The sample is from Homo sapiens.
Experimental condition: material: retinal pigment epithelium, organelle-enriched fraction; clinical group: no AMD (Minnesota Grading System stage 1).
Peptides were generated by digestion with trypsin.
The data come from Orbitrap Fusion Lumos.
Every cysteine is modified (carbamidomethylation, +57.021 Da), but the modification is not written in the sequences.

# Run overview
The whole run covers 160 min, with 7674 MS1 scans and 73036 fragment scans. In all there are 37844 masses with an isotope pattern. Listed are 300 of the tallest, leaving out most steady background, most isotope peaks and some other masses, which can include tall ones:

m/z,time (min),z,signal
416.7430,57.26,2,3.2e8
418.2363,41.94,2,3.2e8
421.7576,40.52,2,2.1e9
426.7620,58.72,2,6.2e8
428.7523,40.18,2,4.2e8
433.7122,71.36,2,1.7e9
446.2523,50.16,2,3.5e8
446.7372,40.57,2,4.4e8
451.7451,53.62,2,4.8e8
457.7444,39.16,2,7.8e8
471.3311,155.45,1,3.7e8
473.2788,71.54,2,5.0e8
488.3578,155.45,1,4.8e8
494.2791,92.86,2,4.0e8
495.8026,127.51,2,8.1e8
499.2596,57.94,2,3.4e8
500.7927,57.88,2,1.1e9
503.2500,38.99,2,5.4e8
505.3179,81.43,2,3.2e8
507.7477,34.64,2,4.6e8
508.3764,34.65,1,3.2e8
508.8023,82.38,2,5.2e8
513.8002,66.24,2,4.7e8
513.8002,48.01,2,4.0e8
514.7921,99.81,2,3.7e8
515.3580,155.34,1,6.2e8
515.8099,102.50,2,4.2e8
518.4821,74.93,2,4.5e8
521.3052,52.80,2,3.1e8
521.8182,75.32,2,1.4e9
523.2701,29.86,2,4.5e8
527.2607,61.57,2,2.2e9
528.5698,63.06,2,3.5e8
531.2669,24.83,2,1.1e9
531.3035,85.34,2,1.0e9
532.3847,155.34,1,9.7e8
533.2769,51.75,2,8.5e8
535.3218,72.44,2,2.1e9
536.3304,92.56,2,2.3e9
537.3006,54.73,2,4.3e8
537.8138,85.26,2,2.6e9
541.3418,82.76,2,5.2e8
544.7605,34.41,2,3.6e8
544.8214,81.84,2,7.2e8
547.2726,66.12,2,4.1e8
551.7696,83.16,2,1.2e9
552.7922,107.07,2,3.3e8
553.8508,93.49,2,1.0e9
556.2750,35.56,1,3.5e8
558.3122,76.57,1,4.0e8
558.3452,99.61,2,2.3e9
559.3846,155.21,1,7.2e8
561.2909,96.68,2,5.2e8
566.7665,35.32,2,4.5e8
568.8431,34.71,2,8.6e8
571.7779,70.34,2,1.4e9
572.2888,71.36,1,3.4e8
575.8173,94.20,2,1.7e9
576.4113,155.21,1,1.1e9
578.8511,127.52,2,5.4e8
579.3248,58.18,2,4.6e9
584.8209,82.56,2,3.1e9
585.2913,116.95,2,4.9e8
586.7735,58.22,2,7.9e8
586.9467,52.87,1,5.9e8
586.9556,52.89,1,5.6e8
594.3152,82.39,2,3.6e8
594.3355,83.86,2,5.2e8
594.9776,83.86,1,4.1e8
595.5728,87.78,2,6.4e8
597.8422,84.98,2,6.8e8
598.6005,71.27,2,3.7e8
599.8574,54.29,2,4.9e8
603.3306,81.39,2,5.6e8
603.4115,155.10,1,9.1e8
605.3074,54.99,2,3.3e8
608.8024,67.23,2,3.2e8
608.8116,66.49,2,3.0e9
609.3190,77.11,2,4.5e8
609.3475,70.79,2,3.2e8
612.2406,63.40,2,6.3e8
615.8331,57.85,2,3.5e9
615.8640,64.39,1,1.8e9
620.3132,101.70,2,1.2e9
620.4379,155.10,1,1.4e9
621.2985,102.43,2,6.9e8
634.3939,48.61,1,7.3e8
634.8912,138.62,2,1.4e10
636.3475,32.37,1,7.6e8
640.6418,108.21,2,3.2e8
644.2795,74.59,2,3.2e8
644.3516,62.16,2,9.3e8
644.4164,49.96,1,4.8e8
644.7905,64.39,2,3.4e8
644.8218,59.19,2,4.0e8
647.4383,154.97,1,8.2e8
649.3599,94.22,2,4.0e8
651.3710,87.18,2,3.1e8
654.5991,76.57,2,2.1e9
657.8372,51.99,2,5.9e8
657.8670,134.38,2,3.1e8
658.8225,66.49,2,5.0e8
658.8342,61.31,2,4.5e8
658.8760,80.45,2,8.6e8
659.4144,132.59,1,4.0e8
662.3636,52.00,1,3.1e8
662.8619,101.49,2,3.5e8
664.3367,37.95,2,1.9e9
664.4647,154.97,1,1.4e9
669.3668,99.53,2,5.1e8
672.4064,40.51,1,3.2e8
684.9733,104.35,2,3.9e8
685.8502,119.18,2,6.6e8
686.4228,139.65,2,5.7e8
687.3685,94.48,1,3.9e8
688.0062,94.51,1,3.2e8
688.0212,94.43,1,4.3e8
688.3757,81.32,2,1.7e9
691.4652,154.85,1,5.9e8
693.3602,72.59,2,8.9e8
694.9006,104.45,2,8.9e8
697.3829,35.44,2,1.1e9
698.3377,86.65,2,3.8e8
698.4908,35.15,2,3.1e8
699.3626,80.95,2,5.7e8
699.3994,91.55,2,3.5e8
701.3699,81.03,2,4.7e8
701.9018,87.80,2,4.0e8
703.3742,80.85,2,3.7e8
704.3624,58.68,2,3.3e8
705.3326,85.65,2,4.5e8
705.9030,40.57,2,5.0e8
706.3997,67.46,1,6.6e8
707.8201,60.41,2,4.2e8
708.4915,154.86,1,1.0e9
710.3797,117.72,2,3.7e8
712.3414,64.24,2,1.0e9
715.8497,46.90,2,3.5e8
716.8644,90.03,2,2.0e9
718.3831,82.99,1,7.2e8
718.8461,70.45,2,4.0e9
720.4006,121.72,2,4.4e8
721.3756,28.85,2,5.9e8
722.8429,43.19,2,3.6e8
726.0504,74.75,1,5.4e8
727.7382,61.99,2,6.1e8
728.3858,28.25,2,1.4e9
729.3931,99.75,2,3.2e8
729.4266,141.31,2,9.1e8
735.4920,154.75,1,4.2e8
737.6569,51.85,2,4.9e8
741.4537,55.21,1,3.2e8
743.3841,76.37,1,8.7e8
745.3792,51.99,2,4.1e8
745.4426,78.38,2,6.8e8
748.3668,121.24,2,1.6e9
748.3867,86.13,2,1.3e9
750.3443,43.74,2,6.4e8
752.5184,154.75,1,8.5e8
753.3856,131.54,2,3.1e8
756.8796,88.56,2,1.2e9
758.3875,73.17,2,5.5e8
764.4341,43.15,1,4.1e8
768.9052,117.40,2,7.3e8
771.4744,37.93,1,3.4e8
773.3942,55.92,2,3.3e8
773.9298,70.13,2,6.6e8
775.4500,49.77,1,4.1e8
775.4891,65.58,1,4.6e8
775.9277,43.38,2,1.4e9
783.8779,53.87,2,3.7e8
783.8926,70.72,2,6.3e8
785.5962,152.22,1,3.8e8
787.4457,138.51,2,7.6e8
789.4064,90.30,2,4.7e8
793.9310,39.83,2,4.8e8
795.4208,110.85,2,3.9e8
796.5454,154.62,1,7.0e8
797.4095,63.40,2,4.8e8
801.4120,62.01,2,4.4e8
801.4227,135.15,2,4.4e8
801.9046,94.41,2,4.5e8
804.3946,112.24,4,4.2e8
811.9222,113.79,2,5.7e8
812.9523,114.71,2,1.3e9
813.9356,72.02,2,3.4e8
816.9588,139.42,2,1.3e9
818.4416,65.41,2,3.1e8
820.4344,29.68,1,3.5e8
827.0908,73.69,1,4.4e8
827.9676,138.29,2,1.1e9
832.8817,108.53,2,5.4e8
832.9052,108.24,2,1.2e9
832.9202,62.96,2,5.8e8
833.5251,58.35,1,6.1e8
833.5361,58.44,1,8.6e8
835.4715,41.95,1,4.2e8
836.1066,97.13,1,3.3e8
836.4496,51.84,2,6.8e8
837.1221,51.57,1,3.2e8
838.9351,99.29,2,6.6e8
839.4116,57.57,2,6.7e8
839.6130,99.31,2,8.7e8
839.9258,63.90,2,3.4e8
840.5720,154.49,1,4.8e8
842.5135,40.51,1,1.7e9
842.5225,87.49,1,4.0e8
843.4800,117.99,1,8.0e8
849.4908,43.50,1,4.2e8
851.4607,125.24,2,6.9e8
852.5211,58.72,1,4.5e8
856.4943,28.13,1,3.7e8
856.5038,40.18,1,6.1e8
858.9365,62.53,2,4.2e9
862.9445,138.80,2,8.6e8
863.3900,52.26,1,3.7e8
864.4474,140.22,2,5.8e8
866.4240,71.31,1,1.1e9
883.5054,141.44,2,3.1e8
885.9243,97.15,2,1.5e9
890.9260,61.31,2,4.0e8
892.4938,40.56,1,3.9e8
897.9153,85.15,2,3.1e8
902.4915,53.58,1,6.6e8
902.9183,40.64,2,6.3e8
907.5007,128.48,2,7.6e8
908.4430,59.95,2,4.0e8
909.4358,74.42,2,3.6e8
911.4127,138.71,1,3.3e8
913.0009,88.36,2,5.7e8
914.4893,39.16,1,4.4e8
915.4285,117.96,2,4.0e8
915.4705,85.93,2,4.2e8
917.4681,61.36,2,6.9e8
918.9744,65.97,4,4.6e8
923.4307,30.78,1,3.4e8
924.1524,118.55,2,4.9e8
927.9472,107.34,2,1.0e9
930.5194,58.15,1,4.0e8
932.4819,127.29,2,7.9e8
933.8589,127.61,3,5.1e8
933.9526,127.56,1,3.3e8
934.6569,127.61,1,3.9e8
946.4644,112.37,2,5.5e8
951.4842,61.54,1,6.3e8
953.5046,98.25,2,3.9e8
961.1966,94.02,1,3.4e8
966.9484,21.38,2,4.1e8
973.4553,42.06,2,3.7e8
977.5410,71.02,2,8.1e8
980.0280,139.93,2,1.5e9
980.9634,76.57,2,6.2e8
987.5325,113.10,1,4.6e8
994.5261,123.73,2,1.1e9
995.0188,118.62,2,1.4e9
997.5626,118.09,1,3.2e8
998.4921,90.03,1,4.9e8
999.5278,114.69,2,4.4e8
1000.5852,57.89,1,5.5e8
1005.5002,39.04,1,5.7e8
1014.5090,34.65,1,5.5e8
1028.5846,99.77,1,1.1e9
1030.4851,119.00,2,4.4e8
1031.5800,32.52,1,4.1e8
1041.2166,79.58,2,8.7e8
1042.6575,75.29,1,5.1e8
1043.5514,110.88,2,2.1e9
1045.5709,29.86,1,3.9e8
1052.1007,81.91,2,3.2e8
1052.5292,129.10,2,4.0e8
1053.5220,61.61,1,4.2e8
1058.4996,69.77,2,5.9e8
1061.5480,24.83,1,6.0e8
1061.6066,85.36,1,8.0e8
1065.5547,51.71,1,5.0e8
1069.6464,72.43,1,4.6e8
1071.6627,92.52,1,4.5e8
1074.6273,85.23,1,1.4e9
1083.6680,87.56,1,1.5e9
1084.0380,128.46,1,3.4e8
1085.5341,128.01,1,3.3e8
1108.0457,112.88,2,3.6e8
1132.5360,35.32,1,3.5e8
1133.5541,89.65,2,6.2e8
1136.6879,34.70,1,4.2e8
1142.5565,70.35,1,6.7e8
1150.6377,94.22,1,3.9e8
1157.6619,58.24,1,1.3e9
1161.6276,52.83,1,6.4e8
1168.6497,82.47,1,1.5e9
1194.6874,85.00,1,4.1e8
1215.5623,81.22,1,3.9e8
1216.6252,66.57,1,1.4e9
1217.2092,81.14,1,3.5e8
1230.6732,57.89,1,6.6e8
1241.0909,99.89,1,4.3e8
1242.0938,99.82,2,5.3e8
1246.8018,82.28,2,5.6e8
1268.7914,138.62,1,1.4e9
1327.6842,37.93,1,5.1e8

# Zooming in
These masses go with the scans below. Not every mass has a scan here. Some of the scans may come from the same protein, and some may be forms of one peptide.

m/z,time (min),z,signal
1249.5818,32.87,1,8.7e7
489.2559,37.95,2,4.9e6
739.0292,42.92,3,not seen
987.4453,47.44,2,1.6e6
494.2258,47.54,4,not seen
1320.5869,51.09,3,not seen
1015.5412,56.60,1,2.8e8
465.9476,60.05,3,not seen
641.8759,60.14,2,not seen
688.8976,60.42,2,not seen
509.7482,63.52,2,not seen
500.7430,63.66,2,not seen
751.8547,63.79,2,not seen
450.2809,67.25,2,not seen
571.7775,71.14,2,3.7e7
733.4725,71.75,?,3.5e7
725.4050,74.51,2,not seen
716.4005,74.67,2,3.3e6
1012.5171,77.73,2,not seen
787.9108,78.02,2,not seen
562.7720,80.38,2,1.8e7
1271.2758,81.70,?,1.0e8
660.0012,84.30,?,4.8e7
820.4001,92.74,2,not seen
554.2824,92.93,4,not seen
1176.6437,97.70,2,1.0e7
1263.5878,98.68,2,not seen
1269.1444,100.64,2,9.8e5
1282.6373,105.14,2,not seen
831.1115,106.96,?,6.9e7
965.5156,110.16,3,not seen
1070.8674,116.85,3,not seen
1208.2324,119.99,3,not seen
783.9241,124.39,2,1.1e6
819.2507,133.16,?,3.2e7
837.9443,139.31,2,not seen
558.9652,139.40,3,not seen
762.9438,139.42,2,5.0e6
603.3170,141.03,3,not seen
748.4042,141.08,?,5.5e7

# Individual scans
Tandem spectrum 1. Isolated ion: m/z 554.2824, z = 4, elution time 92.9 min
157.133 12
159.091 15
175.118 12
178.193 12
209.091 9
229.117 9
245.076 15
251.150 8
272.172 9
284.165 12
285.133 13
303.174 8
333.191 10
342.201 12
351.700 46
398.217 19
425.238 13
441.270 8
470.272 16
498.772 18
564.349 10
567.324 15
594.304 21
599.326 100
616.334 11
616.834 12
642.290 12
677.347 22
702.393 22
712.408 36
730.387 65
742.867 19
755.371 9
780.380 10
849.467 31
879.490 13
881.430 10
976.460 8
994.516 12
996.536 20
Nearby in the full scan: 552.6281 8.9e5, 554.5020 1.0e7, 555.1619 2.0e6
Labelled peaks:
* 599.326 = y5+
* 730.387 = b6+
* 712.408 = y6+
* 849.467 = y7+
* 677.347 = y11++
* 702.393 = a6+
* 996.536 = y8+
* 742.867 = y12++
* 398.217 = int IFH
* 498.772 = y8++
* 470.272 = b4+
* 567.324 = b5+
* 245.076 = int DE
* 425.238 = y7++
* 285.133 = int FH
* 157.133 = a2+
* 284.165 = b5++
* 175.118 = y1+
* 976.460 = b8+
* 251.150 = int HL
* 303.174 = y2+
What it could be:
1. ALREPYMDEIFHLPQAQR (0.99)

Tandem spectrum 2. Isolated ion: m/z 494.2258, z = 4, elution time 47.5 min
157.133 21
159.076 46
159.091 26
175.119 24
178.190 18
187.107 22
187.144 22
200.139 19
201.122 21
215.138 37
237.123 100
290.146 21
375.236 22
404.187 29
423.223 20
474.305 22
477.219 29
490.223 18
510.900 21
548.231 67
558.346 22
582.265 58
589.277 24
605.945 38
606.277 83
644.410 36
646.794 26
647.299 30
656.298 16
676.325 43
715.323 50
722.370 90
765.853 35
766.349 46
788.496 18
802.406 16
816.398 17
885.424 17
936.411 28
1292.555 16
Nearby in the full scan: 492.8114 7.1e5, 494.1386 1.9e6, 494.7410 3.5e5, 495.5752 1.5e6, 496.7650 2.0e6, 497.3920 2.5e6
Labelled peaks:
* 548.231 = y4+
* 582.265 = y14+++
* 715.323 = y11++
* 159.076 = b2+
* 766.349 = y12++ isotope
* 676.325 = y5+
* 605.945 = y15+++
* 765.853 = y12++
* 647.299 = y10++ isotope
* 404.187 = y6++
* 477.219 = y11+++
* 936.411 = y7+
* 646.794 = y10++
* 175.119 = y1+
* 589.277 = y9++
* 510.900 = y12+++
* 201.122 = int VT
* 290.146 = y2+
What it could be:
1. GTADVTHDLQEMKEES(fo)R (0.90)

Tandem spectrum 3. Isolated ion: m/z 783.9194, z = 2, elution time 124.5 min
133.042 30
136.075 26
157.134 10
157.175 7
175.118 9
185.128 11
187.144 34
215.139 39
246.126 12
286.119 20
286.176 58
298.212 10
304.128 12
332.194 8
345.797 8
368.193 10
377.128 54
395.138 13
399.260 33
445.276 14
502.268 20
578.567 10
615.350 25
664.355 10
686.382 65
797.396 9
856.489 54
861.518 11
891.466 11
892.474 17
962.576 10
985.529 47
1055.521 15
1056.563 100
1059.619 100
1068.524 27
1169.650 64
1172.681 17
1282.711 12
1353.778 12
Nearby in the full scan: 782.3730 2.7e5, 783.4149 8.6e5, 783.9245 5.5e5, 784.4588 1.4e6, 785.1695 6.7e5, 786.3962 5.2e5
Labelled peaks:
* 1059.619 = y10+
* 377.128 = b3-H2O+
* 133.042 = imm C(cam)
* 615.350 = int PTFGVI
* 502.268 = int PTFGV
* 445.276 = y4+
* 395.138 = b3+
* 861.518 = y8+
* 332.194 = y3+
What it could be:
1. FSCLPTFGVIIGQK (0.90)

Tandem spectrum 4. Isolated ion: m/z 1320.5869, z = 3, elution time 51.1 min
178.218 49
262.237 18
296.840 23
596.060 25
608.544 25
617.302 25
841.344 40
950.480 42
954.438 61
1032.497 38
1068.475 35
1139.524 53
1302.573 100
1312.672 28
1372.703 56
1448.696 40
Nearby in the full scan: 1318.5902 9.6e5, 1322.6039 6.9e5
Labelled peaks:
* 1302.573 = y12+
* 1139.524 = y11+
What it could be:
1. LDPRLYEGSHADYYSLCSSVSPASYLSDSSESTASR via the M+2 peak (0.60)
2. something unlisted (0.40)

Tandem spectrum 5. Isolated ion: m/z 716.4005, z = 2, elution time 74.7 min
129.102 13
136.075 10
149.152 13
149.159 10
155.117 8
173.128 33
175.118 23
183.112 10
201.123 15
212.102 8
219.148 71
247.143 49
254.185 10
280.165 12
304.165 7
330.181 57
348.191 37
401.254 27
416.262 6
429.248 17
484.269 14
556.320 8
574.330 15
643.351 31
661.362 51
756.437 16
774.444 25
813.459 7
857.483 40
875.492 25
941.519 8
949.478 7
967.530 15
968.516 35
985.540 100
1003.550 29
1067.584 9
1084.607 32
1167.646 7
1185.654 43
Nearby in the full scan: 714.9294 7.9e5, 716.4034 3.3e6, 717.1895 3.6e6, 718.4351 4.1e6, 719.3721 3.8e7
Labelled peaks:
* 985.540 = y10+
* 219.148 = a2+
* 330.181 = b3-H2O+
* 661.362 = y7+
* 247.143 = b2+
* 1185.654 = y12+
* 857.483 = y9+
* 348.191 = b3+
* 968.516 = y10-NH3+
* 173.128 = int VT-CO
* 1084.607 = y11+
* 643.351 = y7-H2O+
* 774.444 = y8+
* 175.118 = y1+
* 429.248 = y9++
* 756.437 = y8-H2O+
* 574.330 = y6+
* 201.123 = int VT
* 967.530 = y10-H2O+
* 484.269 = y10-H2O++
* 183.112 = int VT-H2O
* 1067.584 = y11-NH3+
* 556.320 = y6-H2O+
* 212.102 = int QT(-h2o)
* 1167.646 = y12-H2O+
* 416.262 = y4+
What it could be:
1. FVTVQT(-h2o)ISGTGALR (0.70)
2. something unlisted (0.30)

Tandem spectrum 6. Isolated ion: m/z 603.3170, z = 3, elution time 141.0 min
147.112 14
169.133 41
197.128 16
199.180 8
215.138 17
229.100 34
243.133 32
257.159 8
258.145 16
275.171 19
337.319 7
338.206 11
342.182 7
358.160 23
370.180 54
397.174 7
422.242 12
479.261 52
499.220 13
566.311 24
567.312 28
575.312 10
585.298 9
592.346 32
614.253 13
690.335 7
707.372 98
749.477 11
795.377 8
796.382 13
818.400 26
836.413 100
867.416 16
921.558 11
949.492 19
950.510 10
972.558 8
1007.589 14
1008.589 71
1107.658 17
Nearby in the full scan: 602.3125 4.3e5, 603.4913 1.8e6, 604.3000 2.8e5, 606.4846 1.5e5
Labelled peaks:
* 836.413 = y7+
* 707.372 = y6+
* 479.261 = y4+
* 592.346 = y5+
* 243.133 = int LE
* 567.312 = b4-H2O+
* 818.400 = y7-H2O+
* 358.160 = int LED
* 275.171 = y2+
* 949.492 = y8+
* 215.138 = int LE-CO
* 258.145 = y2-NH3+
* 147.112 = y1+
* 422.242 = y3+
* 575.312 = y5-NH3+
* 257.159 = y2-H2O+
What it could be:
1. NRWKCILEDLGFQK via the M+1 peak (0.99)

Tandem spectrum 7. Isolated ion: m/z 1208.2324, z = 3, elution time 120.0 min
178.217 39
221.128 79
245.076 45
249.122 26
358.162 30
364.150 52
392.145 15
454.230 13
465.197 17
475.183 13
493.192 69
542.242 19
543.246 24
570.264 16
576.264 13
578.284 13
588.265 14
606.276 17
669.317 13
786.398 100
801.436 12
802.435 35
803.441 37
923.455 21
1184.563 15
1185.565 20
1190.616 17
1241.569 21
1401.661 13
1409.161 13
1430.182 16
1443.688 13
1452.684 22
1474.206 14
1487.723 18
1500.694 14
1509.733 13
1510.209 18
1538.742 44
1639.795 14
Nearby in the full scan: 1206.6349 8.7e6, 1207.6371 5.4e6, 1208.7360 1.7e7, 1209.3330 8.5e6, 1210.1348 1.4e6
Labelled peaks:
* 786.398 = y8+
* 221.128 = a2+
* 493.192 = b4+
* 364.150 = b3+
* 245.076 = int DE
* 1538.742 = y14+
* 358.162 = int DEI
* 249.122 = b2+
* 923.455 = y9+
* 1185.565 = y23++
* 465.197 = a4+
* 606.276 = b5+
* 1430.182 = y27++
* 392.145 = int FDE
* 1639.795 = y15+
* 588.265 = b5-H2O+
* 1500.694 = y29-NH3++
* 454.230 = int PLGAD
* 475.183 = b4-H2O+
* 578.284 = a5+
* 576.264 = y6+
* 1401.661 = y26++
What it could be:
1. TFDEIASGFR(cit)QGGASQSDKTPEELFHPLGADSQV (0.70)
2. TFDEIASGFRQ(deam)GGASQSDKTPEELFHPLGADSQV (0.10)
3. TFDEIASGFRQGGASQ(deam)SDKTPEELFHPLGADSQV (0.05)

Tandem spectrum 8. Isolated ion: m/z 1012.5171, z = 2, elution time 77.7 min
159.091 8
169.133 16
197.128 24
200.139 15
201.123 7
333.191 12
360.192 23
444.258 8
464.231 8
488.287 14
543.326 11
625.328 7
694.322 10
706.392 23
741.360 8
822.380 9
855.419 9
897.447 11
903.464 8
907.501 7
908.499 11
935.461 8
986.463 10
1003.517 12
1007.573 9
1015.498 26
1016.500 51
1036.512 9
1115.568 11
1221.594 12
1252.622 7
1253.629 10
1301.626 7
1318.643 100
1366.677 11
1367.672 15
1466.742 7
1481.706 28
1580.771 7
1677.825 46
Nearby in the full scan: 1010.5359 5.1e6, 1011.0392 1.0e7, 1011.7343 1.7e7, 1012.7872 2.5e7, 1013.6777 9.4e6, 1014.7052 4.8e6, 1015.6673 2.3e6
Labelled peaks:
* 1318.643 = y11+
* 1677.825 = y14+
* 1481.706 = y12+
* 197.128 = int PV
* 360.192 = int PVY
* 706.392 = b6+
* 169.133 = int PV-CO
* 200.139 = int AK
* 488.287 = int KPVY
* 333.191 = y2+
* 1221.594 = y10+
* 1003.517 = p-H2O++
* 543.326 = b5+
* 694.322 = y5+
* 1036.512 = y8+
* 822.380 = y6+
* 903.464 = y15++
* 935.461 = y7+
* 444.258 = b4+
* 741.360 = y12++
* 464.231 = y3+
* 159.091 = imm W
* 1301.626 = y11-NH3+
* 1580.771 = y13+
* 625.328 = int PGQTLQ
What it could be:
1. FAKPVYPGQTLQTEMWK (0.99)

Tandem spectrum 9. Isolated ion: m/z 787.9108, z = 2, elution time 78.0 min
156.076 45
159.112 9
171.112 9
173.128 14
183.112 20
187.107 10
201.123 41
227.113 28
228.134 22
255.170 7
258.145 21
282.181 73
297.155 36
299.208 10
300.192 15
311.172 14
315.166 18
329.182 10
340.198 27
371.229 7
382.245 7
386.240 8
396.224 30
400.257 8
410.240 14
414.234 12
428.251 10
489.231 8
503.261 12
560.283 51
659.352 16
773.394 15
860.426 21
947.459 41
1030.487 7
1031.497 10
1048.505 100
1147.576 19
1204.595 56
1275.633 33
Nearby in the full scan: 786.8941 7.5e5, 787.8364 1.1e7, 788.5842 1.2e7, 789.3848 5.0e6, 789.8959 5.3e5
Labelled peaks:
* 1048.505 = y10+
* 282.181 = b3-H2O+
* 1204.595 = y12+
* 560.283 = y5+
* 156.076 = y1+
* 201.123 = b2+
* 947.459 = y9+
* 1275.633 = y13+
* 227.113 = y2+
* 340.198 = y3+
* 228.134 = int VAG
* 258.145 = int SVA
* 860.426 = y8+
* 183.112 = b2-H2O+
* 1147.576 = y11+
* 315.166 = int SVAG
* 659.352 = y6+
* 773.394 = y7+
* 300.192 = b3+
* 173.128 = a2+
* 410.240 = b5-H2O+
* 503.261 = y4+
* 329.182 = int AGVT
* 428.251 = b5+
* 187.107 = int SV
* 159.112 = int SV-CO
* 171.112 = int VA
* 400.257 = a5+
* 1030.487 = y10-H2O+
* 371.229 = b4+
What it could be:
1. ISVAGVTSSNVGYLAH (0.99)

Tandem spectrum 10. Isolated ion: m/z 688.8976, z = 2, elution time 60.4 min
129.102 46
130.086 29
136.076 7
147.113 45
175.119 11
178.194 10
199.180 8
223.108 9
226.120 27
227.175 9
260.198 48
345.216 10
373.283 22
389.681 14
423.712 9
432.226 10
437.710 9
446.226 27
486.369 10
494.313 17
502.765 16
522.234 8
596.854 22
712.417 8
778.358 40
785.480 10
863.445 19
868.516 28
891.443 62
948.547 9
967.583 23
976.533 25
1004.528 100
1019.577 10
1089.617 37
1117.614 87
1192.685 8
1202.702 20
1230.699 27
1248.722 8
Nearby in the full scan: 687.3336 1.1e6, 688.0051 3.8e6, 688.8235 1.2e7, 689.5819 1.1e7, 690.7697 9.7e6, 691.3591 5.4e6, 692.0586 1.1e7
Labelled peaks:
* 1004.528 = b8+
* 1117.614 = b9+
* 891.443 = b7+
* 260.198 = y2+
* 129.102 = y1-H2O+
* 147.113 = y1+
* 778.358 = b6+
* 1089.617 = a9+
* 130.086 = y1-NH3+
* 1230.699 = b10+
* 446.226 = b7++
* 976.533 = a8+
* 373.283 = y3+
* 1202.702 = a10+
* 863.445 = a7+
* 502.765 = b8++
* 389.681 = b6++
* 486.369 = y4+
* 437.710 = b7-NH3++
* 223.108 = a2+
* 227.175 = int LL
* 522.234 = b4+
* 136.076 = imm Y
What it could be:
1. SYRDQQLLLLK (0.99)

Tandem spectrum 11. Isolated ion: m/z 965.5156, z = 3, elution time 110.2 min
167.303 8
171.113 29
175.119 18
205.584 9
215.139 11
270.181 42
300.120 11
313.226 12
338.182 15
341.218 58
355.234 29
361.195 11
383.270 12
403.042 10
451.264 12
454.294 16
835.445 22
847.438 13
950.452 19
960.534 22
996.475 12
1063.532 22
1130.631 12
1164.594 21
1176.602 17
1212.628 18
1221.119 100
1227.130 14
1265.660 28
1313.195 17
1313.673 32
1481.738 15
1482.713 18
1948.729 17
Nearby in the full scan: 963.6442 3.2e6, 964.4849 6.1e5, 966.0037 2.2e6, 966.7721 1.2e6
Labelled peaks:
* 1221.119 = y22++
* 341.218 = b4+
* 270.181 = b3+
* 171.113 = b2+
* 355.234 = int AVAI
* 1265.660 = y11+
* 1063.532 = y9+
* 835.445 = y7+
* 1164.594 = y10+
* 175.119 = y1+
* 1212.628 = y22-NH3++
* 1313.195 = y24++
* 454.294 = b5+
* 1481.738 = y13+
* 338.182 = y2+
* 847.438 = y15++
* 1130.631 = b11+
* 313.226 = a4+
* 451.264 = y3+
* 215.139 = int LT
What it could be:
1. VAVAIPNRPPDAVLTDTTS(fo)LNQAALYR (0.60)
2. VAVAIPNRPPDAVLTDTT(fo)SLNQAALYR (0.25)
3. something unlisted (0.15)

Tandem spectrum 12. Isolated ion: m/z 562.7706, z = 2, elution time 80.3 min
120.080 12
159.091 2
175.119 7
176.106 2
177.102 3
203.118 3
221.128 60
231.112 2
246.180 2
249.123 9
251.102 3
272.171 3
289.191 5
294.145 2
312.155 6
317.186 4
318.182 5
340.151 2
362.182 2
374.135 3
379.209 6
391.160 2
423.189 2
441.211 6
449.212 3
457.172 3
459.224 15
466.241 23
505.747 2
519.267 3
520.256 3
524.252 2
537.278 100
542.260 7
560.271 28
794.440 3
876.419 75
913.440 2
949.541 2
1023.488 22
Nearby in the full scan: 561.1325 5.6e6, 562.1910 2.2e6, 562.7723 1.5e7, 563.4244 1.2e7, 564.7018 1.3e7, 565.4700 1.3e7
Labelled peaks:
* 537.278 = y5+
* 876.419 = y8+
* 221.128 = a2+
* 466.241 = y4+
* 1023.488 = y9+
* 120.080 = imm F
* 249.123 = b2+
* 175.119 = y1+
* 379.209 = y3+
* 520.256 = y5-NH3+
* 519.267 = y5-H2O+
* 449.212 = y4-NH3+
* 457.172 = b4-H2O+
* 374.135 = int FD(-h2o)E
* 362.182 = y3-NH3+
* 340.151 = int D(-h2o)EI
* 231.112 = b2-H2O+
What it could be:
1. TFD(-h2o)EIASGFR (0.75)
2. TFDE(-h2o)IASGFR (0.10)

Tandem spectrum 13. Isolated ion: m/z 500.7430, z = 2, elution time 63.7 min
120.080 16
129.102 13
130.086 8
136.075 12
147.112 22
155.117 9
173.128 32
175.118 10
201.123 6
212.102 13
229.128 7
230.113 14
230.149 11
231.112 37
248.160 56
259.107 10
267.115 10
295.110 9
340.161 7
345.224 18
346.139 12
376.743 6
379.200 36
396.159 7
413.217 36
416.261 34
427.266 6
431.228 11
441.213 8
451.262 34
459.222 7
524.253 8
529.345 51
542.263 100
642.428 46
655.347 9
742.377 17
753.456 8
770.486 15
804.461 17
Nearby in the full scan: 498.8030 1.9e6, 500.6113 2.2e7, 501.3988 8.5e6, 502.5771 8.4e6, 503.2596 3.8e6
Labelled peaks:
* 542.263 = y4+
* 248.160 = y2+
* 231.112 = a2+
* 379.200 = y3+
* 173.128 = int SI-CO
* 147.112 = y1+
* 742.377 = y6+
* 120.080 = imm F
* 129.102 = y1-H2O+
* 136.075 = imm Y
* 346.139 = b3+
* 230.149 = y2-H2O+
* 431.228 = a4+
* 267.115 = int YM-CO
* 259.107 = b2+
* 295.110 = int YM
* 655.347 = y5+
* 524.253 = y4-H2O+
* 441.213 = b4-H2O+
* 130.086 = y1-NH3+
* 459.222 = b4+
* 396.159 = int YMT
* 201.123 = int SI
What it could be:
1. (pyro)-EFSIYMTK (0.75)
2. something unlisted (0.25)

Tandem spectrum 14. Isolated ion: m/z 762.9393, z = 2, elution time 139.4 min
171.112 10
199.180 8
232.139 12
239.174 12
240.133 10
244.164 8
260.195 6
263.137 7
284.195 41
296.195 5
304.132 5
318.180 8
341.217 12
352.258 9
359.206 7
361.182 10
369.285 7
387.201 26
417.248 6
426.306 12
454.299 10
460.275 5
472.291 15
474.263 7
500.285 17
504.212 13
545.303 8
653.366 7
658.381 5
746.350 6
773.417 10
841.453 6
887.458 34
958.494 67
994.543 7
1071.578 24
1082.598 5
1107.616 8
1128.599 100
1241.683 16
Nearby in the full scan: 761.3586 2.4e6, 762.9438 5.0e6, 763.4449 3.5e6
Labelled peaks:
* 1128.599 = y11+
* 958.494 = y9+
* 284.195 = b3+
* 887.458 = y8+
* 1071.578 = y10+
* 1241.683 = y12+
* 426.306 = a5+
* 341.217 = int GLLG
* 232.139 = y2+
* 773.417 = y7+
* 361.182 = y3+
* 454.299 = b5+
* 171.112 = b2+
* 545.303 = y5+
* 474.263 = y4+
* 658.381 = y6+
What it could be:
1. LGLLGLANS(fo)LAIEGR (0.90)

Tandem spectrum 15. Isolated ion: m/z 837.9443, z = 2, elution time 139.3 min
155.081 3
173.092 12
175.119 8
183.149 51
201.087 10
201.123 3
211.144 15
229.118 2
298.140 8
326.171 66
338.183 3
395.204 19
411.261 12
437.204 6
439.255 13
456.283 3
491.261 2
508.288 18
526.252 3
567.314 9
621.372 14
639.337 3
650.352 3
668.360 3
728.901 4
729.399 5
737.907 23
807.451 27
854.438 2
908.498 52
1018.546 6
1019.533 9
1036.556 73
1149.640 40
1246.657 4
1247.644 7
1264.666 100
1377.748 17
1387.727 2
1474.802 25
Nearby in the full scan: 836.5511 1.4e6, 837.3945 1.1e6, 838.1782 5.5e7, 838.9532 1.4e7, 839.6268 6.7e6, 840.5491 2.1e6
Labelled peaks:
* 1264.666 = y10+
* 1036.556 = y8+
* 326.171 = int PID
* 908.498 = y7+
* 183.149 = int PI-CO
* 1149.640 = y9+
* 807.451 = y6+
* 1474.802 = y12+
* 737.907 = y12++
* 395.204 = y3+
* 508.288 = y4+
* 1377.748 = y11+
* 211.144 = int PI
* 621.372 = y5+
* 439.255 = int PIDI
* 173.092 = a2+
* 201.087 = b2+
* 1019.533 = y8-NH3+
* 567.314 = int PIDIQ
* 298.140 = b3+
* 175.119 = y1+
* 1247.644 = y10-NH3+
* 1018.546 = y8-H2O+
* 729.399 = y12-NH3++
* 728.901 = y12-H2O++
* 1246.657 = y10-H2O+
* 526.252 = b5+
* 338.183 = y2+
* 639.337 = b6+
* 668.360 = int PIDIQT
* 201.123 = int ID-CO
* 229.118 = int ID
* 491.261 = y4-NH3+
What it could be:
1. AEPIDIQTWILGYR (0.99)

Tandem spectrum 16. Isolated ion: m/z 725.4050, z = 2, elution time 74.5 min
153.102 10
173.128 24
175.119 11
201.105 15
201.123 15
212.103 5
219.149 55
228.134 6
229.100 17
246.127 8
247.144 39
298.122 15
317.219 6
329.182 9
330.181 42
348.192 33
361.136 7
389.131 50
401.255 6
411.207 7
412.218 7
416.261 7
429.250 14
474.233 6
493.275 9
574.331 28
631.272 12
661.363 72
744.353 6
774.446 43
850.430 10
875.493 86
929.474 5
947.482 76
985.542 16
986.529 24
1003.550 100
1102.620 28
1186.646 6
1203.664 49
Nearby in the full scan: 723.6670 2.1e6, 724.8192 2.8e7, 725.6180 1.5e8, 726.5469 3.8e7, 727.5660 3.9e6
Labelled peaks:
* 1003.550 = y10+
* 875.493 = y9+
* 661.363 = y7+
* 219.149 = a2+
* 1203.664 = y12+
* 774.446 = y8+
* 330.181 = b3-H2O+
* 247.144 = b2+
* 348.192 = b3+
* 1102.620 = y11+
* 574.331 = y6+
* 173.128 = int VT-CO
* 986.529 = y10-NH3+
* 985.542 = y10-H2O+
* 201.123 = int VT
* 429.250 = b4-H2O+
* 175.119 = y1+
* 493.275 = y10-H2O++
* 329.182 = int TVQ
* 416.261 = y4+
* 1186.646 = y12-NH3+
* 228.134 = int VQ
What it could be:
1. FVTVQTISGTGALR (0.99)

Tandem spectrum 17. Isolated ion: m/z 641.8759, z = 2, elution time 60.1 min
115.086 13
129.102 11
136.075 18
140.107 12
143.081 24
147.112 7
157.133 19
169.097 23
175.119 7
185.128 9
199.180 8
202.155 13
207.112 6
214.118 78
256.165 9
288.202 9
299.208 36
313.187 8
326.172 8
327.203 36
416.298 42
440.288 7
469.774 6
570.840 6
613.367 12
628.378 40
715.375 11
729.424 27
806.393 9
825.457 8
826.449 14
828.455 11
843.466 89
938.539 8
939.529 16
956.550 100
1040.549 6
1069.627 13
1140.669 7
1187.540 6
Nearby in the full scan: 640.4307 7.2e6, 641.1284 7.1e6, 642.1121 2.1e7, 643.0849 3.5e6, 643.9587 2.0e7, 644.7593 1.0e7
Labelled peaks:
* 956.550 = y8+
* 843.466 = y7+
* 214.118 = b3+
* 416.298 = y3+
* 628.378 = y5+
* 299.208 = a4+
* 327.203 = b4+
* 729.424 = y6+
* 143.081 = b2+
* 157.133 = int AI-CO
* 939.529 = y8-NH3+
* 826.449 = y7-NH3+
* 115.086 = a2+
* 1069.627 = y9+
* 129.102 = y1-H2O+
* 256.165 = int AAI
* 185.128 = int AI
* 938.539 = y8-H2O+
* 326.172 = int PDL
* 825.457 = y7-H2O+
* 147.112 = y1+
* 440.288 = b5+
* 1140.669 = y10+
* 570.840 = y10++
* 469.774 = y8-H2O++
What it could be:
1. AAAILNTPDLRK (0.99)

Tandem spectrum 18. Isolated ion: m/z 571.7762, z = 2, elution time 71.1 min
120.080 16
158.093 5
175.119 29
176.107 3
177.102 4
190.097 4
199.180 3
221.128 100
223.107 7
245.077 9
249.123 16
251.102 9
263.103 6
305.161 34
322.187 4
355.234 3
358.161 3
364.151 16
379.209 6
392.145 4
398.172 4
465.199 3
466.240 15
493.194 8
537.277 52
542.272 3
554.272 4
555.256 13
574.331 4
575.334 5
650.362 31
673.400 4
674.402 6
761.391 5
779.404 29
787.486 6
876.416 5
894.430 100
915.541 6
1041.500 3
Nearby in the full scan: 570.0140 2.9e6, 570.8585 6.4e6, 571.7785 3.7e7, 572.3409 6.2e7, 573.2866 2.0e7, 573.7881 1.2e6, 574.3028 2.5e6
Labelled peaks:
* 221.128 = a2+
* 894.430 = y8+
* 537.277 = y5+
* 305.161 = y2-NH3+
* 650.362 = y6+
* 779.404 = y7+
* 175.119 = y1+
* 120.080 = imm F
* 364.151 = b3+
* 249.123 = b2+
* 466.240 = y4+
* 245.077 = int DE
* 493.194 = b4+
* 379.209 = y3+
* 263.103 = int FD
* 158.093 = y1-NH3+
* 876.416 = y8-H2O+
* 761.391 = y7-H2O+
* 322.187 = y2+
* 392.145 = int FDE
* 1041.500 = y9+
* 465.199 = a4+
* 358.161 = int DEI
What it could be:
1. TFDEIASGFR (0.99)

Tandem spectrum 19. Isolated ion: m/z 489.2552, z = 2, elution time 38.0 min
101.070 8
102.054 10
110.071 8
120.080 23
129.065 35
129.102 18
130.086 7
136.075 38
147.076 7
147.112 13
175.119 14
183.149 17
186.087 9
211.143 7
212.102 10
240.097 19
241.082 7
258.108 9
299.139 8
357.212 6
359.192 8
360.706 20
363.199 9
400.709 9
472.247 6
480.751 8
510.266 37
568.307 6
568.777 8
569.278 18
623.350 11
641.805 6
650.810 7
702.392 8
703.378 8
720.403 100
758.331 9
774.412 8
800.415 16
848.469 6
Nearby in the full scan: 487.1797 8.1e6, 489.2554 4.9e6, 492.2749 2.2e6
Labelled peaks:
* 720.403 = y6+
* 510.266 = y4+
* 120.080 = imm F
* 360.706 = y6++
* 240.097 = b2-H2O+
* 183.149 = int PI-CO
* 175.119 = y1+
* 623.350 = y5+
* 102.054 = a1+
* 258.108 = b2+
* 363.199 = y3+
* 101.070 = imm Q
* 703.378 = y6-NH3+
* 702.392 = y6-H2O+
* 211.143 = int PI
* 241.082 = b2-NH3+
* 848.469 = y7+
What it could be:
1. EQPIFSTR (0.99)

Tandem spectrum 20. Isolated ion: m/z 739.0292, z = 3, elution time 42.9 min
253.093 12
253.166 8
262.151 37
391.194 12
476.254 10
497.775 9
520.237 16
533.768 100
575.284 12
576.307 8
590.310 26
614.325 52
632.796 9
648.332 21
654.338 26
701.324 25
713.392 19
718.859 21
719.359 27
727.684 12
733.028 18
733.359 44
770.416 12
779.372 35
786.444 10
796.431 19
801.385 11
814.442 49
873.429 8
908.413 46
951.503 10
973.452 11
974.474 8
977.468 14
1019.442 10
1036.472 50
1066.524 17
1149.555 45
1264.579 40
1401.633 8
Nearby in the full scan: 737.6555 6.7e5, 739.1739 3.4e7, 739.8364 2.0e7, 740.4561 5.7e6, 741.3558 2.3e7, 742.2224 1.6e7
Labelled peaks:
* 533.768 = b10++
* 614.325 = b6+
* 1036.472 = y8+
* 814.442 = b8+
* 908.413 = y7+
* 1149.555 = y9+
* 733.359 = p-NH3+++
* 1264.579 = y10+
* 262.151 = y2+
* 779.372 = y6+
* 719.359 = b13++ isotope
* 654.338 = b12++
* 590.310 = b11++
* 701.324 = y11++
* 648.332 = y5+
* 718.859 = b13++
* 713.392 = b7+
* 796.431 = b8-H2O+
* 733.028 = p-H2O+++
* 1066.524 = b10+
* 520.237 = y4+
* 977.468 = b17++
* 575.284 = y9++
* 253.093 = int HD
* 391.194 = y3+
* 973.452 = y17++
* 801.385 = y13++
* 1019.442 = y8-NH3+
* 951.503 = b9+
* 786.444 = a8+
* 476.254 = b9++
* 632.796 = y10++
* 253.166 = b2-NH3+
* 1401.633 = y11+
What it could be:
1. LRGTADVTHDLQEMKEESR (0.99)

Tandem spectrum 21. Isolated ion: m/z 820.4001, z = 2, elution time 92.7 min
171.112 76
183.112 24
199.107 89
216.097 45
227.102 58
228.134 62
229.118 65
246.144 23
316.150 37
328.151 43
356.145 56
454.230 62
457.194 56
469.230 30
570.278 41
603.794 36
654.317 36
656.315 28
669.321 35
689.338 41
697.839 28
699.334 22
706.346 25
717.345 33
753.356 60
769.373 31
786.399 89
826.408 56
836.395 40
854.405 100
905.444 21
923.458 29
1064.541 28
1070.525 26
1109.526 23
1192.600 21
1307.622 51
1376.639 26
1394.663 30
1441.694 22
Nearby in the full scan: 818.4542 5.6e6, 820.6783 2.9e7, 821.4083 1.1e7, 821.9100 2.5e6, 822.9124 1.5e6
Labelled peaks:
* 854.405 = b7+
* 786.399 = y8+
* 199.107 = b2+
* 171.112 = a2+
* 229.118 = y2-NH3+
* 228.134 = y2-H2O+
* 454.230 = int PLGAD
* 753.356 = b14-NH3++
* 227.102 = int PE
* 826.408 = a7+
* 356.145 = int PEE
* 457.194 = b4+
* 1307.622 = b12+
* 216.097 = int SQ
* 328.151 = b3+
* 570.278 = b5+
* 836.395 = b7-H2O+
* 316.150 = y3-NH3+
* 654.317 = b12++
* 717.345 = b6+
* 769.373 = y8-NH3+
* 469.230 = int PEEL
* 1394.663 = b13+
* 923.458 = y9+
* 1064.541 = b9+
* 697.839 = b13++
* 1070.525 = y10+
* 1376.639 = b13-H2O+
* 246.144 = y2+
* 699.334 = b6-H2O+
* 1441.694 = y13+
* 905.444 = y9-H2O+
* 1192.600 = b11+
What it could be:
1. TPEELFHPLGADSQV (0.98)

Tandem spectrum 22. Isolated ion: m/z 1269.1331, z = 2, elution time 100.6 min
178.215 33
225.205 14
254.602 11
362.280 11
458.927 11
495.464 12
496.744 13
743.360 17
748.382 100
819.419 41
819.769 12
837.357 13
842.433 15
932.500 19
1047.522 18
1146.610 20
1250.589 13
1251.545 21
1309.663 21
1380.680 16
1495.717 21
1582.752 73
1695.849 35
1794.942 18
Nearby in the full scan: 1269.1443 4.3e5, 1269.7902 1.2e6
Labelled peaks:
* 748.382 = y8+
* 1582.752 = y16+
* 819.419 = y9+
* 1695.849 = y17+
* 1309.663 = y13+
* 1495.717 = y15+
* 1146.610 = y12+
* 932.500 = y10+
* 1794.942 = y18+
* 1047.522 = y11+
* 743.360 = b7+
* 1380.680 = y14+
* 842.433 = b8+
What it could be:
1. VQETGDIVISN(deam)AYVDLAPTSGTSAK (0.90)

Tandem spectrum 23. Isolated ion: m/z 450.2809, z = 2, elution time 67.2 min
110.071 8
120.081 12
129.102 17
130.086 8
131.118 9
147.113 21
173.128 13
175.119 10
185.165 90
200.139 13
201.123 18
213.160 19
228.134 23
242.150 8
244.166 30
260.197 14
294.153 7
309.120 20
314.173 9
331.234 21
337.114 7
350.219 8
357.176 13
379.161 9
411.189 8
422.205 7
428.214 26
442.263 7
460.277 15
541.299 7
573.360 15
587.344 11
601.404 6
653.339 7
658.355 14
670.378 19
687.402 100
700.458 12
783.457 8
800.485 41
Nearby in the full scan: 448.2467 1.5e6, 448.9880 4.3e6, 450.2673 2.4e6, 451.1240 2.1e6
Labelled peaks:
* 687.402 = y6+
* 185.165 = a2+
* 800.485 = y7+
* 428.214 = int NLEA
* 228.134 = int LN
* 331.234 = y3+
* 147.113 = y1+
* 213.160 = b2+
* 670.378 = y6-NH3+
* 129.102 = y1-H2O+
* 573.360 = y5+
* 460.277 = y4+
* 260.197 = y2+
* 357.176 = int NLE
* 200.139 = int LN-CO
* 314.173 = int LEA
* 783.457 = y7-NH3+
* 130.086 = y1-NH3+
* 442.263 = y4-H2O+
What it could be:
1. VLNLEALK (0.99)

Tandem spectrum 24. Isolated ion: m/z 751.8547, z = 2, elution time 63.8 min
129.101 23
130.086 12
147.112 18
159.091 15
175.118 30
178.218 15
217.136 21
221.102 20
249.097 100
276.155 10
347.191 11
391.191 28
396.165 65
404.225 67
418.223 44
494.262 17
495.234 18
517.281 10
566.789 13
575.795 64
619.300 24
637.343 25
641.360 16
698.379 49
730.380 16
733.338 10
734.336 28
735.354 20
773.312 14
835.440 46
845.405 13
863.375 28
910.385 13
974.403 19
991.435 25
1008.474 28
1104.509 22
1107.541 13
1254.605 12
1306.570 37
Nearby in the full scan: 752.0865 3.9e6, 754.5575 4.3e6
Labelled peaks:
* 249.097 = b2+
* 396.165 = b3+
* 1008.474 = y8+
* 991.435 = b8-H2O+
* 619.300 = y10-NH3++
* 129.101 = y1-H2O+
* 221.102 = a2+
* 147.112 = y1+
* 495.234 = b4+
* 494.262 = y4+
* 730.380 = y6+
* 773.312 = b6+
* 1107.541 = y9+
* 910.385 = b7+
* 845.405 = y7+
* 1254.605 = y10+
* 130.086 = y1-NH3+
* 347.191 = y3+
* 276.155 = y2+
What it could be:
1. (pyro)-QHFVYDHVFAEK (0.99)
Likely interfering peptide: IRELEGHISDLQEDLDSER (3+), giving y1+ 175.118, y3+ 391.191, b5+ 641.360, b6+ 698.379, b7+ 835.440, y7+ 863.375, y9+ 1104.509, y11+ 1306.570

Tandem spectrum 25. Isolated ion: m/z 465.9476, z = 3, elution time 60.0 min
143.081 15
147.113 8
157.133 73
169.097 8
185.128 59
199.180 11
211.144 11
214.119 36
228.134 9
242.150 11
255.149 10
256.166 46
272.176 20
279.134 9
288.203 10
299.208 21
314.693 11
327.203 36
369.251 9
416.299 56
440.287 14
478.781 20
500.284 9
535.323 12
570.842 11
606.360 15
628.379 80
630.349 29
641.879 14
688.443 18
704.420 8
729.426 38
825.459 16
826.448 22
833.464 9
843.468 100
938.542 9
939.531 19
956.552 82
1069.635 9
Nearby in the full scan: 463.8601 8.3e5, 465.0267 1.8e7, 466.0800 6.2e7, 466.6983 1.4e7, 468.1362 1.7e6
Relative to scan 17, this peptide measures about 113.08 Da heavier. Shared peaks include that scan's y1+, y3+, y5+, y6+, y7+, y8+, y9+ and y10++. Moved by the same mass: that scan's b2+ to 256.166 (b3+ here), b3+ to 327.203 (b4+ here), b4+ to 440.287 (b5+ here).
Labelled peaks:
* 843.468 = y7+
* 956.552 = y8+
* 628.379 = y5+
* 157.133 = a2+
* 185.128 = b2+
* 416.299 = y3+
* 256.166 = b3+
* 729.426 = y6+
* 214.119 = int AAA
* 327.203 = b4+
* 826.448 = y7-NH3+
* 299.208 = a4+
* 478.781 = y8++
* 939.531 = y8-NH3+
* 825.459 = y7-H2O+
* 606.360 = y11++
* 143.081 = int AA
* 440.287 = b5+
* 641.879 = y12++
* 535.323 = y9++
* 314.693 = y5++
* 570.842 = y10++
* 938.542 = y8-H2O+
* 1069.635 = y9+
* 369.251 = int AAIL
* 228.134 = int LN
* 147.113 = y1+
What it could be:
1. IAAAILNTPDLRK (0.99)

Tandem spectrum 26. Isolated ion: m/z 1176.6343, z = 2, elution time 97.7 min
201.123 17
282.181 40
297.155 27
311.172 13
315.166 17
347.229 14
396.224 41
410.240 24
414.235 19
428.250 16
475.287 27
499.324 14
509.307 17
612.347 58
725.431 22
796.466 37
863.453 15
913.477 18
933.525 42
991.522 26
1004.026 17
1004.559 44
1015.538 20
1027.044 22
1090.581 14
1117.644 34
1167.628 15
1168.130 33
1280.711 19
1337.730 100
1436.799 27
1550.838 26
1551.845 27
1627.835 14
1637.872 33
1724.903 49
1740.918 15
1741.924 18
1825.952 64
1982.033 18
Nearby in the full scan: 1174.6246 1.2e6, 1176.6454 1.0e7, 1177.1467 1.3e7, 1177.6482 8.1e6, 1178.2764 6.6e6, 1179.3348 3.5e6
Compared with scan 9, this peptide measures about 777.45 Da heavier. The peaks in common include scan 9's b2+ and b5+. Shifted by that mass: that scan's y1+ to 933.525 (y8+ here), y2+ to 1004.559 (y9+ here), y3+ to 1117.644 (y10+ here), y4+ to 1280.711 (y11+ here), y5+ to 1337.730 (y12+ here).
Labelled peaks:
* 1337.730 = y12+
* 1825.952 = y17+
* 612.347 = y5+
* 1724.903 = y16+
* 1004.559 = y9+
* 933.525 = y8+
* 282.181 = b3-H2O+
* 796.466 = y7+
* 1117.644 = y10+
* 1168.130 = p-NH3++
* 1637.872 = y15+
* 1436.799 = y13+
* 1551.845 = y14+ isotope
* 475.287 = y4+
* 991.522 = y19++
* 1550.838 = y14+
* 410.240 = b5-H2O+
* 1027.044 = y20++
* 725.431 = y6+
* 1015.538 = b11+
* 1280.711 = y11+
* 913.477 = y17++
* 1741.924 = b18+ isotope
* 1982.033 = y19+
* 201.123 = b2+
* 315.166 = int SVAG
* 509.307 = b6-H2O+
* 428.250 = b5+
* 1167.628 = p-H2O++
* 1740.918 = b18+
* 1627.835 = b17+
* 347.229 = y3+
What it could be:
1. ISVAGVTSSNVGYLAHAIHQVTK (0.99)

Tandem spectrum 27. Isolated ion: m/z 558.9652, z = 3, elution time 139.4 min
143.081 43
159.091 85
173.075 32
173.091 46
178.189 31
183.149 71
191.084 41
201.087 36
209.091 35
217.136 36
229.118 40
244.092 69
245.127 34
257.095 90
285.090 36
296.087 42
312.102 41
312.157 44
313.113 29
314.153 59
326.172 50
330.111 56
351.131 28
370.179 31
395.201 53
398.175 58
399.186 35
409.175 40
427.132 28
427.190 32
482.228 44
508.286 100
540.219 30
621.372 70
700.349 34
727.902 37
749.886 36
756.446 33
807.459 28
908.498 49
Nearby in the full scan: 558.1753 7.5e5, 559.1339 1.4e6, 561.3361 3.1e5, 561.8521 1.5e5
The same neutral mass as scan 15, in a different charge state and at about the same time. Recurring here: that scan's b2+, y3+, y4+, y5+, y6+ and y7+.
Labelled peaks:
* 508.286 = y4+
* 159.091 = imm W
* 621.372 = y5+
* 395.201 = y3+
* 326.172 = int PID
* 908.498 = y7+
* 173.091 = a2+
* 201.087 = b2+
* 807.459 = y6+
What it could be:
1. AEPIDIQTWILGYR (0.90)

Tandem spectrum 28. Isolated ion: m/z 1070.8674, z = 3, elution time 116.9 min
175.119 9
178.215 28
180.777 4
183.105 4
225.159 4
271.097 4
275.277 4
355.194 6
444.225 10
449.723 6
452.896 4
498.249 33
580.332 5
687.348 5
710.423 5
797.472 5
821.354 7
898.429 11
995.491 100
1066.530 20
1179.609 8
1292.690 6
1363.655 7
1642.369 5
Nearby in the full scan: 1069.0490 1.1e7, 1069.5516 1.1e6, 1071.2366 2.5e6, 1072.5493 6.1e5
Labelled peaks:
* 995.491 = y10+
* 498.249 = y10++
* 1066.530 = y11+
* 898.429 = y9+
* 444.225 = y4+
* 175.119 = y1+
* 1179.609 = y12+
* 1363.655 = y26++
* 449.723 = y9++
* 1292.690 = y13+
* 687.348 = b7+
What it could be:
1. GVLSQAMVMCASSPEKIEILAPPNGSVPGDR (0.90)

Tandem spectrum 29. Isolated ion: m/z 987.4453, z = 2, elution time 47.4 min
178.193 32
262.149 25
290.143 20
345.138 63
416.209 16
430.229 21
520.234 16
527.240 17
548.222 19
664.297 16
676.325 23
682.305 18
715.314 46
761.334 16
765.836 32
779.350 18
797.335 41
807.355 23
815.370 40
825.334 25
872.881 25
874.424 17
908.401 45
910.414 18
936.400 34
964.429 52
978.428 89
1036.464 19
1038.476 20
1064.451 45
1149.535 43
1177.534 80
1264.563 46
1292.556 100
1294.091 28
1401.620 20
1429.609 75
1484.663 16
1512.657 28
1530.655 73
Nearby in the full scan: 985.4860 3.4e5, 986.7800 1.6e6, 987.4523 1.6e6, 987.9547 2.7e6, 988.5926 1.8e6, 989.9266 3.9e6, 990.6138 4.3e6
Same neutral mass as scan 2, in a different charge state and at about the same time. Shared peaks include that scan's y2+, y4+, y5+, y7+, y11++ and y12++.
Labelled peaks:
* 1292.556 = y10+
* 978.428 = p-H2O++
* 1177.534 = y9+
* 1429.609 = y11+
* 1530.655 = y12+
* 345.138 = b4+
* 715.314 = y11++
* 1064.451 = y8+
* 908.401 = y15++
* 797.335 = b8+
* 815.370 = y13++
* 936.400 = y7+
* 765.836 = y12++
* 1512.657 = y12-H2O+
* 872.881 = y14++
* 807.355 = y6+
* 676.325 = y5+
* 290.143 = y2+
* 1038.476 = b10+
* 548.222 = y4+
* 910.414 = b9+
* 682.305 = b7+
* 527.240 = b6-H2O+
* 664.297 = b7-H2O+
What it could be:
1. GTADVTHDLQEMKEES(fo)R (0.85)
2. something unlisted (0.15)

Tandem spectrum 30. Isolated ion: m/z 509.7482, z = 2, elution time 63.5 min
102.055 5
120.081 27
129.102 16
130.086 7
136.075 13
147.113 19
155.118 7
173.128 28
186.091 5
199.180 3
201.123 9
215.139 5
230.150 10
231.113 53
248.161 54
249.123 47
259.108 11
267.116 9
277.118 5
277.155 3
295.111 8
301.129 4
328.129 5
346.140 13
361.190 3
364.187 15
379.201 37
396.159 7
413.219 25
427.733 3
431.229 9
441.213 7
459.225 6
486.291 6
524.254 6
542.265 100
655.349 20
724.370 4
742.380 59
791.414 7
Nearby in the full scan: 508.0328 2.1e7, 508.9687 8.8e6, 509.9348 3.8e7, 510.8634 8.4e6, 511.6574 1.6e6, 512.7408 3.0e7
Labelled peaks:
* 542.265 = y4+
* 742.380 = y6+
* 248.161 = y2+
* 249.123 = a2+
* 379.201 = y3+
* 173.128 = int SI-CO
* 120.081 = imm F
* 655.349 = y5+
* 147.113 = y1+
* 129.102 = y1-H2O+
* 364.187 = int SIY
* 136.075 = imm Y
* 346.140 = b3-H2O+
* 259.108 = b2-H2O+
* 230.150 = y2-H2O+
* 201.123 = int SI
* 267.116 = int YM-CO
* 295.111 = int YM
* 396.159 = int YMT
* 130.086 = y1-NH3+
* 524.254 = y4-H2O+
* 459.225 = b4-H2O+
* 102.055 = a1+
* 277.118 = b2+
* 724.370 = y6-H2O+
* 277.155 = int IY
* 361.190 = y3-H2O+
What it could be:
1. EFSIYMTK (0.99)

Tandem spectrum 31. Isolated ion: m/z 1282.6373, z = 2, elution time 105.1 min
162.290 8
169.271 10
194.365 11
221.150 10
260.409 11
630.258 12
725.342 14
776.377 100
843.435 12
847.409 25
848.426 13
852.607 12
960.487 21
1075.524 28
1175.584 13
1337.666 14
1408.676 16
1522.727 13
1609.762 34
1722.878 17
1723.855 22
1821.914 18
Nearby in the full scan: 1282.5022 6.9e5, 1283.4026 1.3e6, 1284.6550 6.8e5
Labelled peaks:
* 776.377 = y8+
* 1609.762 = y16+
* 1075.524 = y11+
* 847.409 = y9+
* 960.487 = y10+
* 1821.914 = y18+
* 1722.878 = y17+
* 1408.676 = y14+
* 1337.666 = y13+
* 725.342 = b7-H2O+
* 1522.727 = y15+
* 630.258 = b6+
What it could be:
1. VQETGDIVISNAYVDLAPTS(fo)GTSAK (0.15)
2. VQETGDIVISNAYVDLAPTSGTS(fo)AK (0.15)
3. VQETGDIVISNAYVDLAPT(fo)SGTSAK (0.05)
4. VQETGDIVISNAYVDLAPTSGT(fo)SAK (0.05)
5. something unlisted (0.60)

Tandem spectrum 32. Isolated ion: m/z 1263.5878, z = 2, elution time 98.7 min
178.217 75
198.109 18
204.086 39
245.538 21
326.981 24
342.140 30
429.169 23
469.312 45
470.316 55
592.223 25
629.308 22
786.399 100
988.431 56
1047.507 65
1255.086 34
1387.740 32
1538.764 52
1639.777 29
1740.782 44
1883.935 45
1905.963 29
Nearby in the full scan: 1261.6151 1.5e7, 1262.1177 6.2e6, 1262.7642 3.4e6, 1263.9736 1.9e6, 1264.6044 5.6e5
Labelled peaks:
* 786.399 = y8+
* 988.431 = b10+
* 1740.782 = b16+
* 1255.086 = p-NH3++
* 342.140 = b4+
* 1639.777 = y15+
* 429.169 = b5+
What it could be:
1. (fo)-QGGASQSDKTPEELFHPLGADSQV (0.40)
2. something unlisted (0.60)

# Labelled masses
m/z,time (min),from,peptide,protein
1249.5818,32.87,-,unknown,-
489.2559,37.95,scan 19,EQPIFSTR,HOMER3 (or a close relative)
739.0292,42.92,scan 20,LRGTADVTHDLQEMKEESR,SLC2A1
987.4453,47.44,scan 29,GTADVTHDLQEMKEES(fo)R,SLC2A1
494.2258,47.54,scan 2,GTADVTHDLQEMKEES(fo)R,SLC2A1
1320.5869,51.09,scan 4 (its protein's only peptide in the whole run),LDPRLYEGSHADYYSLCSSVSPASYLSDSSESTASR via the M+2 peak (uncertain),"FRMPD1, if the peptide is right (rests on one peptide)"
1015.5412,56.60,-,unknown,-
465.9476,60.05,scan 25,IAAAILNTPDLRK,GOT2
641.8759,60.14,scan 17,AAAILNTPDLRK,GOT2
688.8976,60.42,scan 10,SYRDQQLLLLK,LPGAT1
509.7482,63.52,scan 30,EFSIYMTK,GOT2
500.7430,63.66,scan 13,(pyro)-EFSIYMTK (uncertain),"GOT2, if the peptide is right"
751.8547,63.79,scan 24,(pyro)-QHFVYDHVFAEK,CDR2
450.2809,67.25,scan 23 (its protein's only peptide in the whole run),VLNLEALK,DENND10 (or a close relative) (rests on one peptide)
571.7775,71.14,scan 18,TFDEIASGFR,SLC2A1
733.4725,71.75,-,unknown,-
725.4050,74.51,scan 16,FVTVQTISGTGALR,GOT2
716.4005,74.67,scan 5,FVTVQT(-h2o)ISGTGALR (uncertain),"GOT2, if the peptide is right"
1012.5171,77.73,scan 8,FAKPVYPGQTLQTEMWK,HSD17B4
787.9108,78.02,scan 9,ISVAGVTSSNVGYLAH,GOT2
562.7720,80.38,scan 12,TFD(-h2o)EIASGFR (site uncertain),SLC2A1
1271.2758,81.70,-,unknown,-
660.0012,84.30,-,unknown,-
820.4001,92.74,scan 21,TPEELFHPLGADSQV,SLC2A1
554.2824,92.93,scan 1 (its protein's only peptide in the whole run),ALREPYMDEIFHLPQAQR,ALG10 (or a close relative) (rests on one peptide)
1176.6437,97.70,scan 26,ISVAGVTSSNVGYLAHAIHQVTK,GOT2
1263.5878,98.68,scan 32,(fo)-QGGASQSDKTPEELFHPLGADSQV (only a guess),"SLC2A1, if the peptide is right"
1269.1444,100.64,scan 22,VQETGDIVISN(deam)AYVDLAPTSGTSAK,HSD17B4
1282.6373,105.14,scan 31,VQETGDIVISNAYVDLAPTS(fo)GTSAK (only a guess),"HSD17B4, if the peptide is right"
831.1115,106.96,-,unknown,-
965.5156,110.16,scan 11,VAVAIPNRPPDAVLTDTTS(fo)LNQAALYR (site uncertain),HSD17B4
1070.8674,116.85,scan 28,GVLSQAMVMCASSPEKIEILAPPNGSVPGDR,AIMP1
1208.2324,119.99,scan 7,TFDEIASGFR(cit)QGGASQSDKTPEELFHPLGADSQV (site uncertain),SLC2A1
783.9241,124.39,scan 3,FSCLPTFGVIIGQK,HSD17B4
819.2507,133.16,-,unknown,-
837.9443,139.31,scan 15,AEPIDIQTWILGYR,LPGAT1
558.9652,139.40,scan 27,AEPIDIQTWILGYR,LPGAT1
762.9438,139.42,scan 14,LGLLGLANS(fo)LAIEGR,HSD17B4
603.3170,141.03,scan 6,NRWKCILEDLGFQK via the M+1 peak,MREG
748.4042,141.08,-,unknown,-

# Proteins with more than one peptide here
- Scans 2, 7, 12, 18, 20, 21 and 29: 5 peptides of Solute carrier family 2, facilitated glucose transporter member 1 (SLC2A1, P11166). These scans cover residues 231-249 and 459-492 of its 492 residues. Scan 32 may belong here too.
- Scans 3, 8, 11, 14 and 22: 5 peptides of Peroxisomal multifunctional enzyme type 2 (HSD17B4, P51659). These scans cover residues 169-183, 371-384, 480-506, 563-579 and 590-614 of its 736 residues. Scan 31 may belong here too.
- Scans 9, 16, 17, 25, 26 and 30: 6 peptides of Aspartate aminotransferase, mitochondrial (GOT2, P00505). These scans cover residues 126-139, 326-338, 397-404 and 408-430 of its 430 residues. Scans 5 and 13 may belong here too.
- Scans 10, 15 and 27: 2 peptides of Acyl-CoA:lysophosphatidylglycerol acyltransferase 1 (LPGAT1, Q92604). These scans cover residues 154-164 and 262-275 of its 370 residues.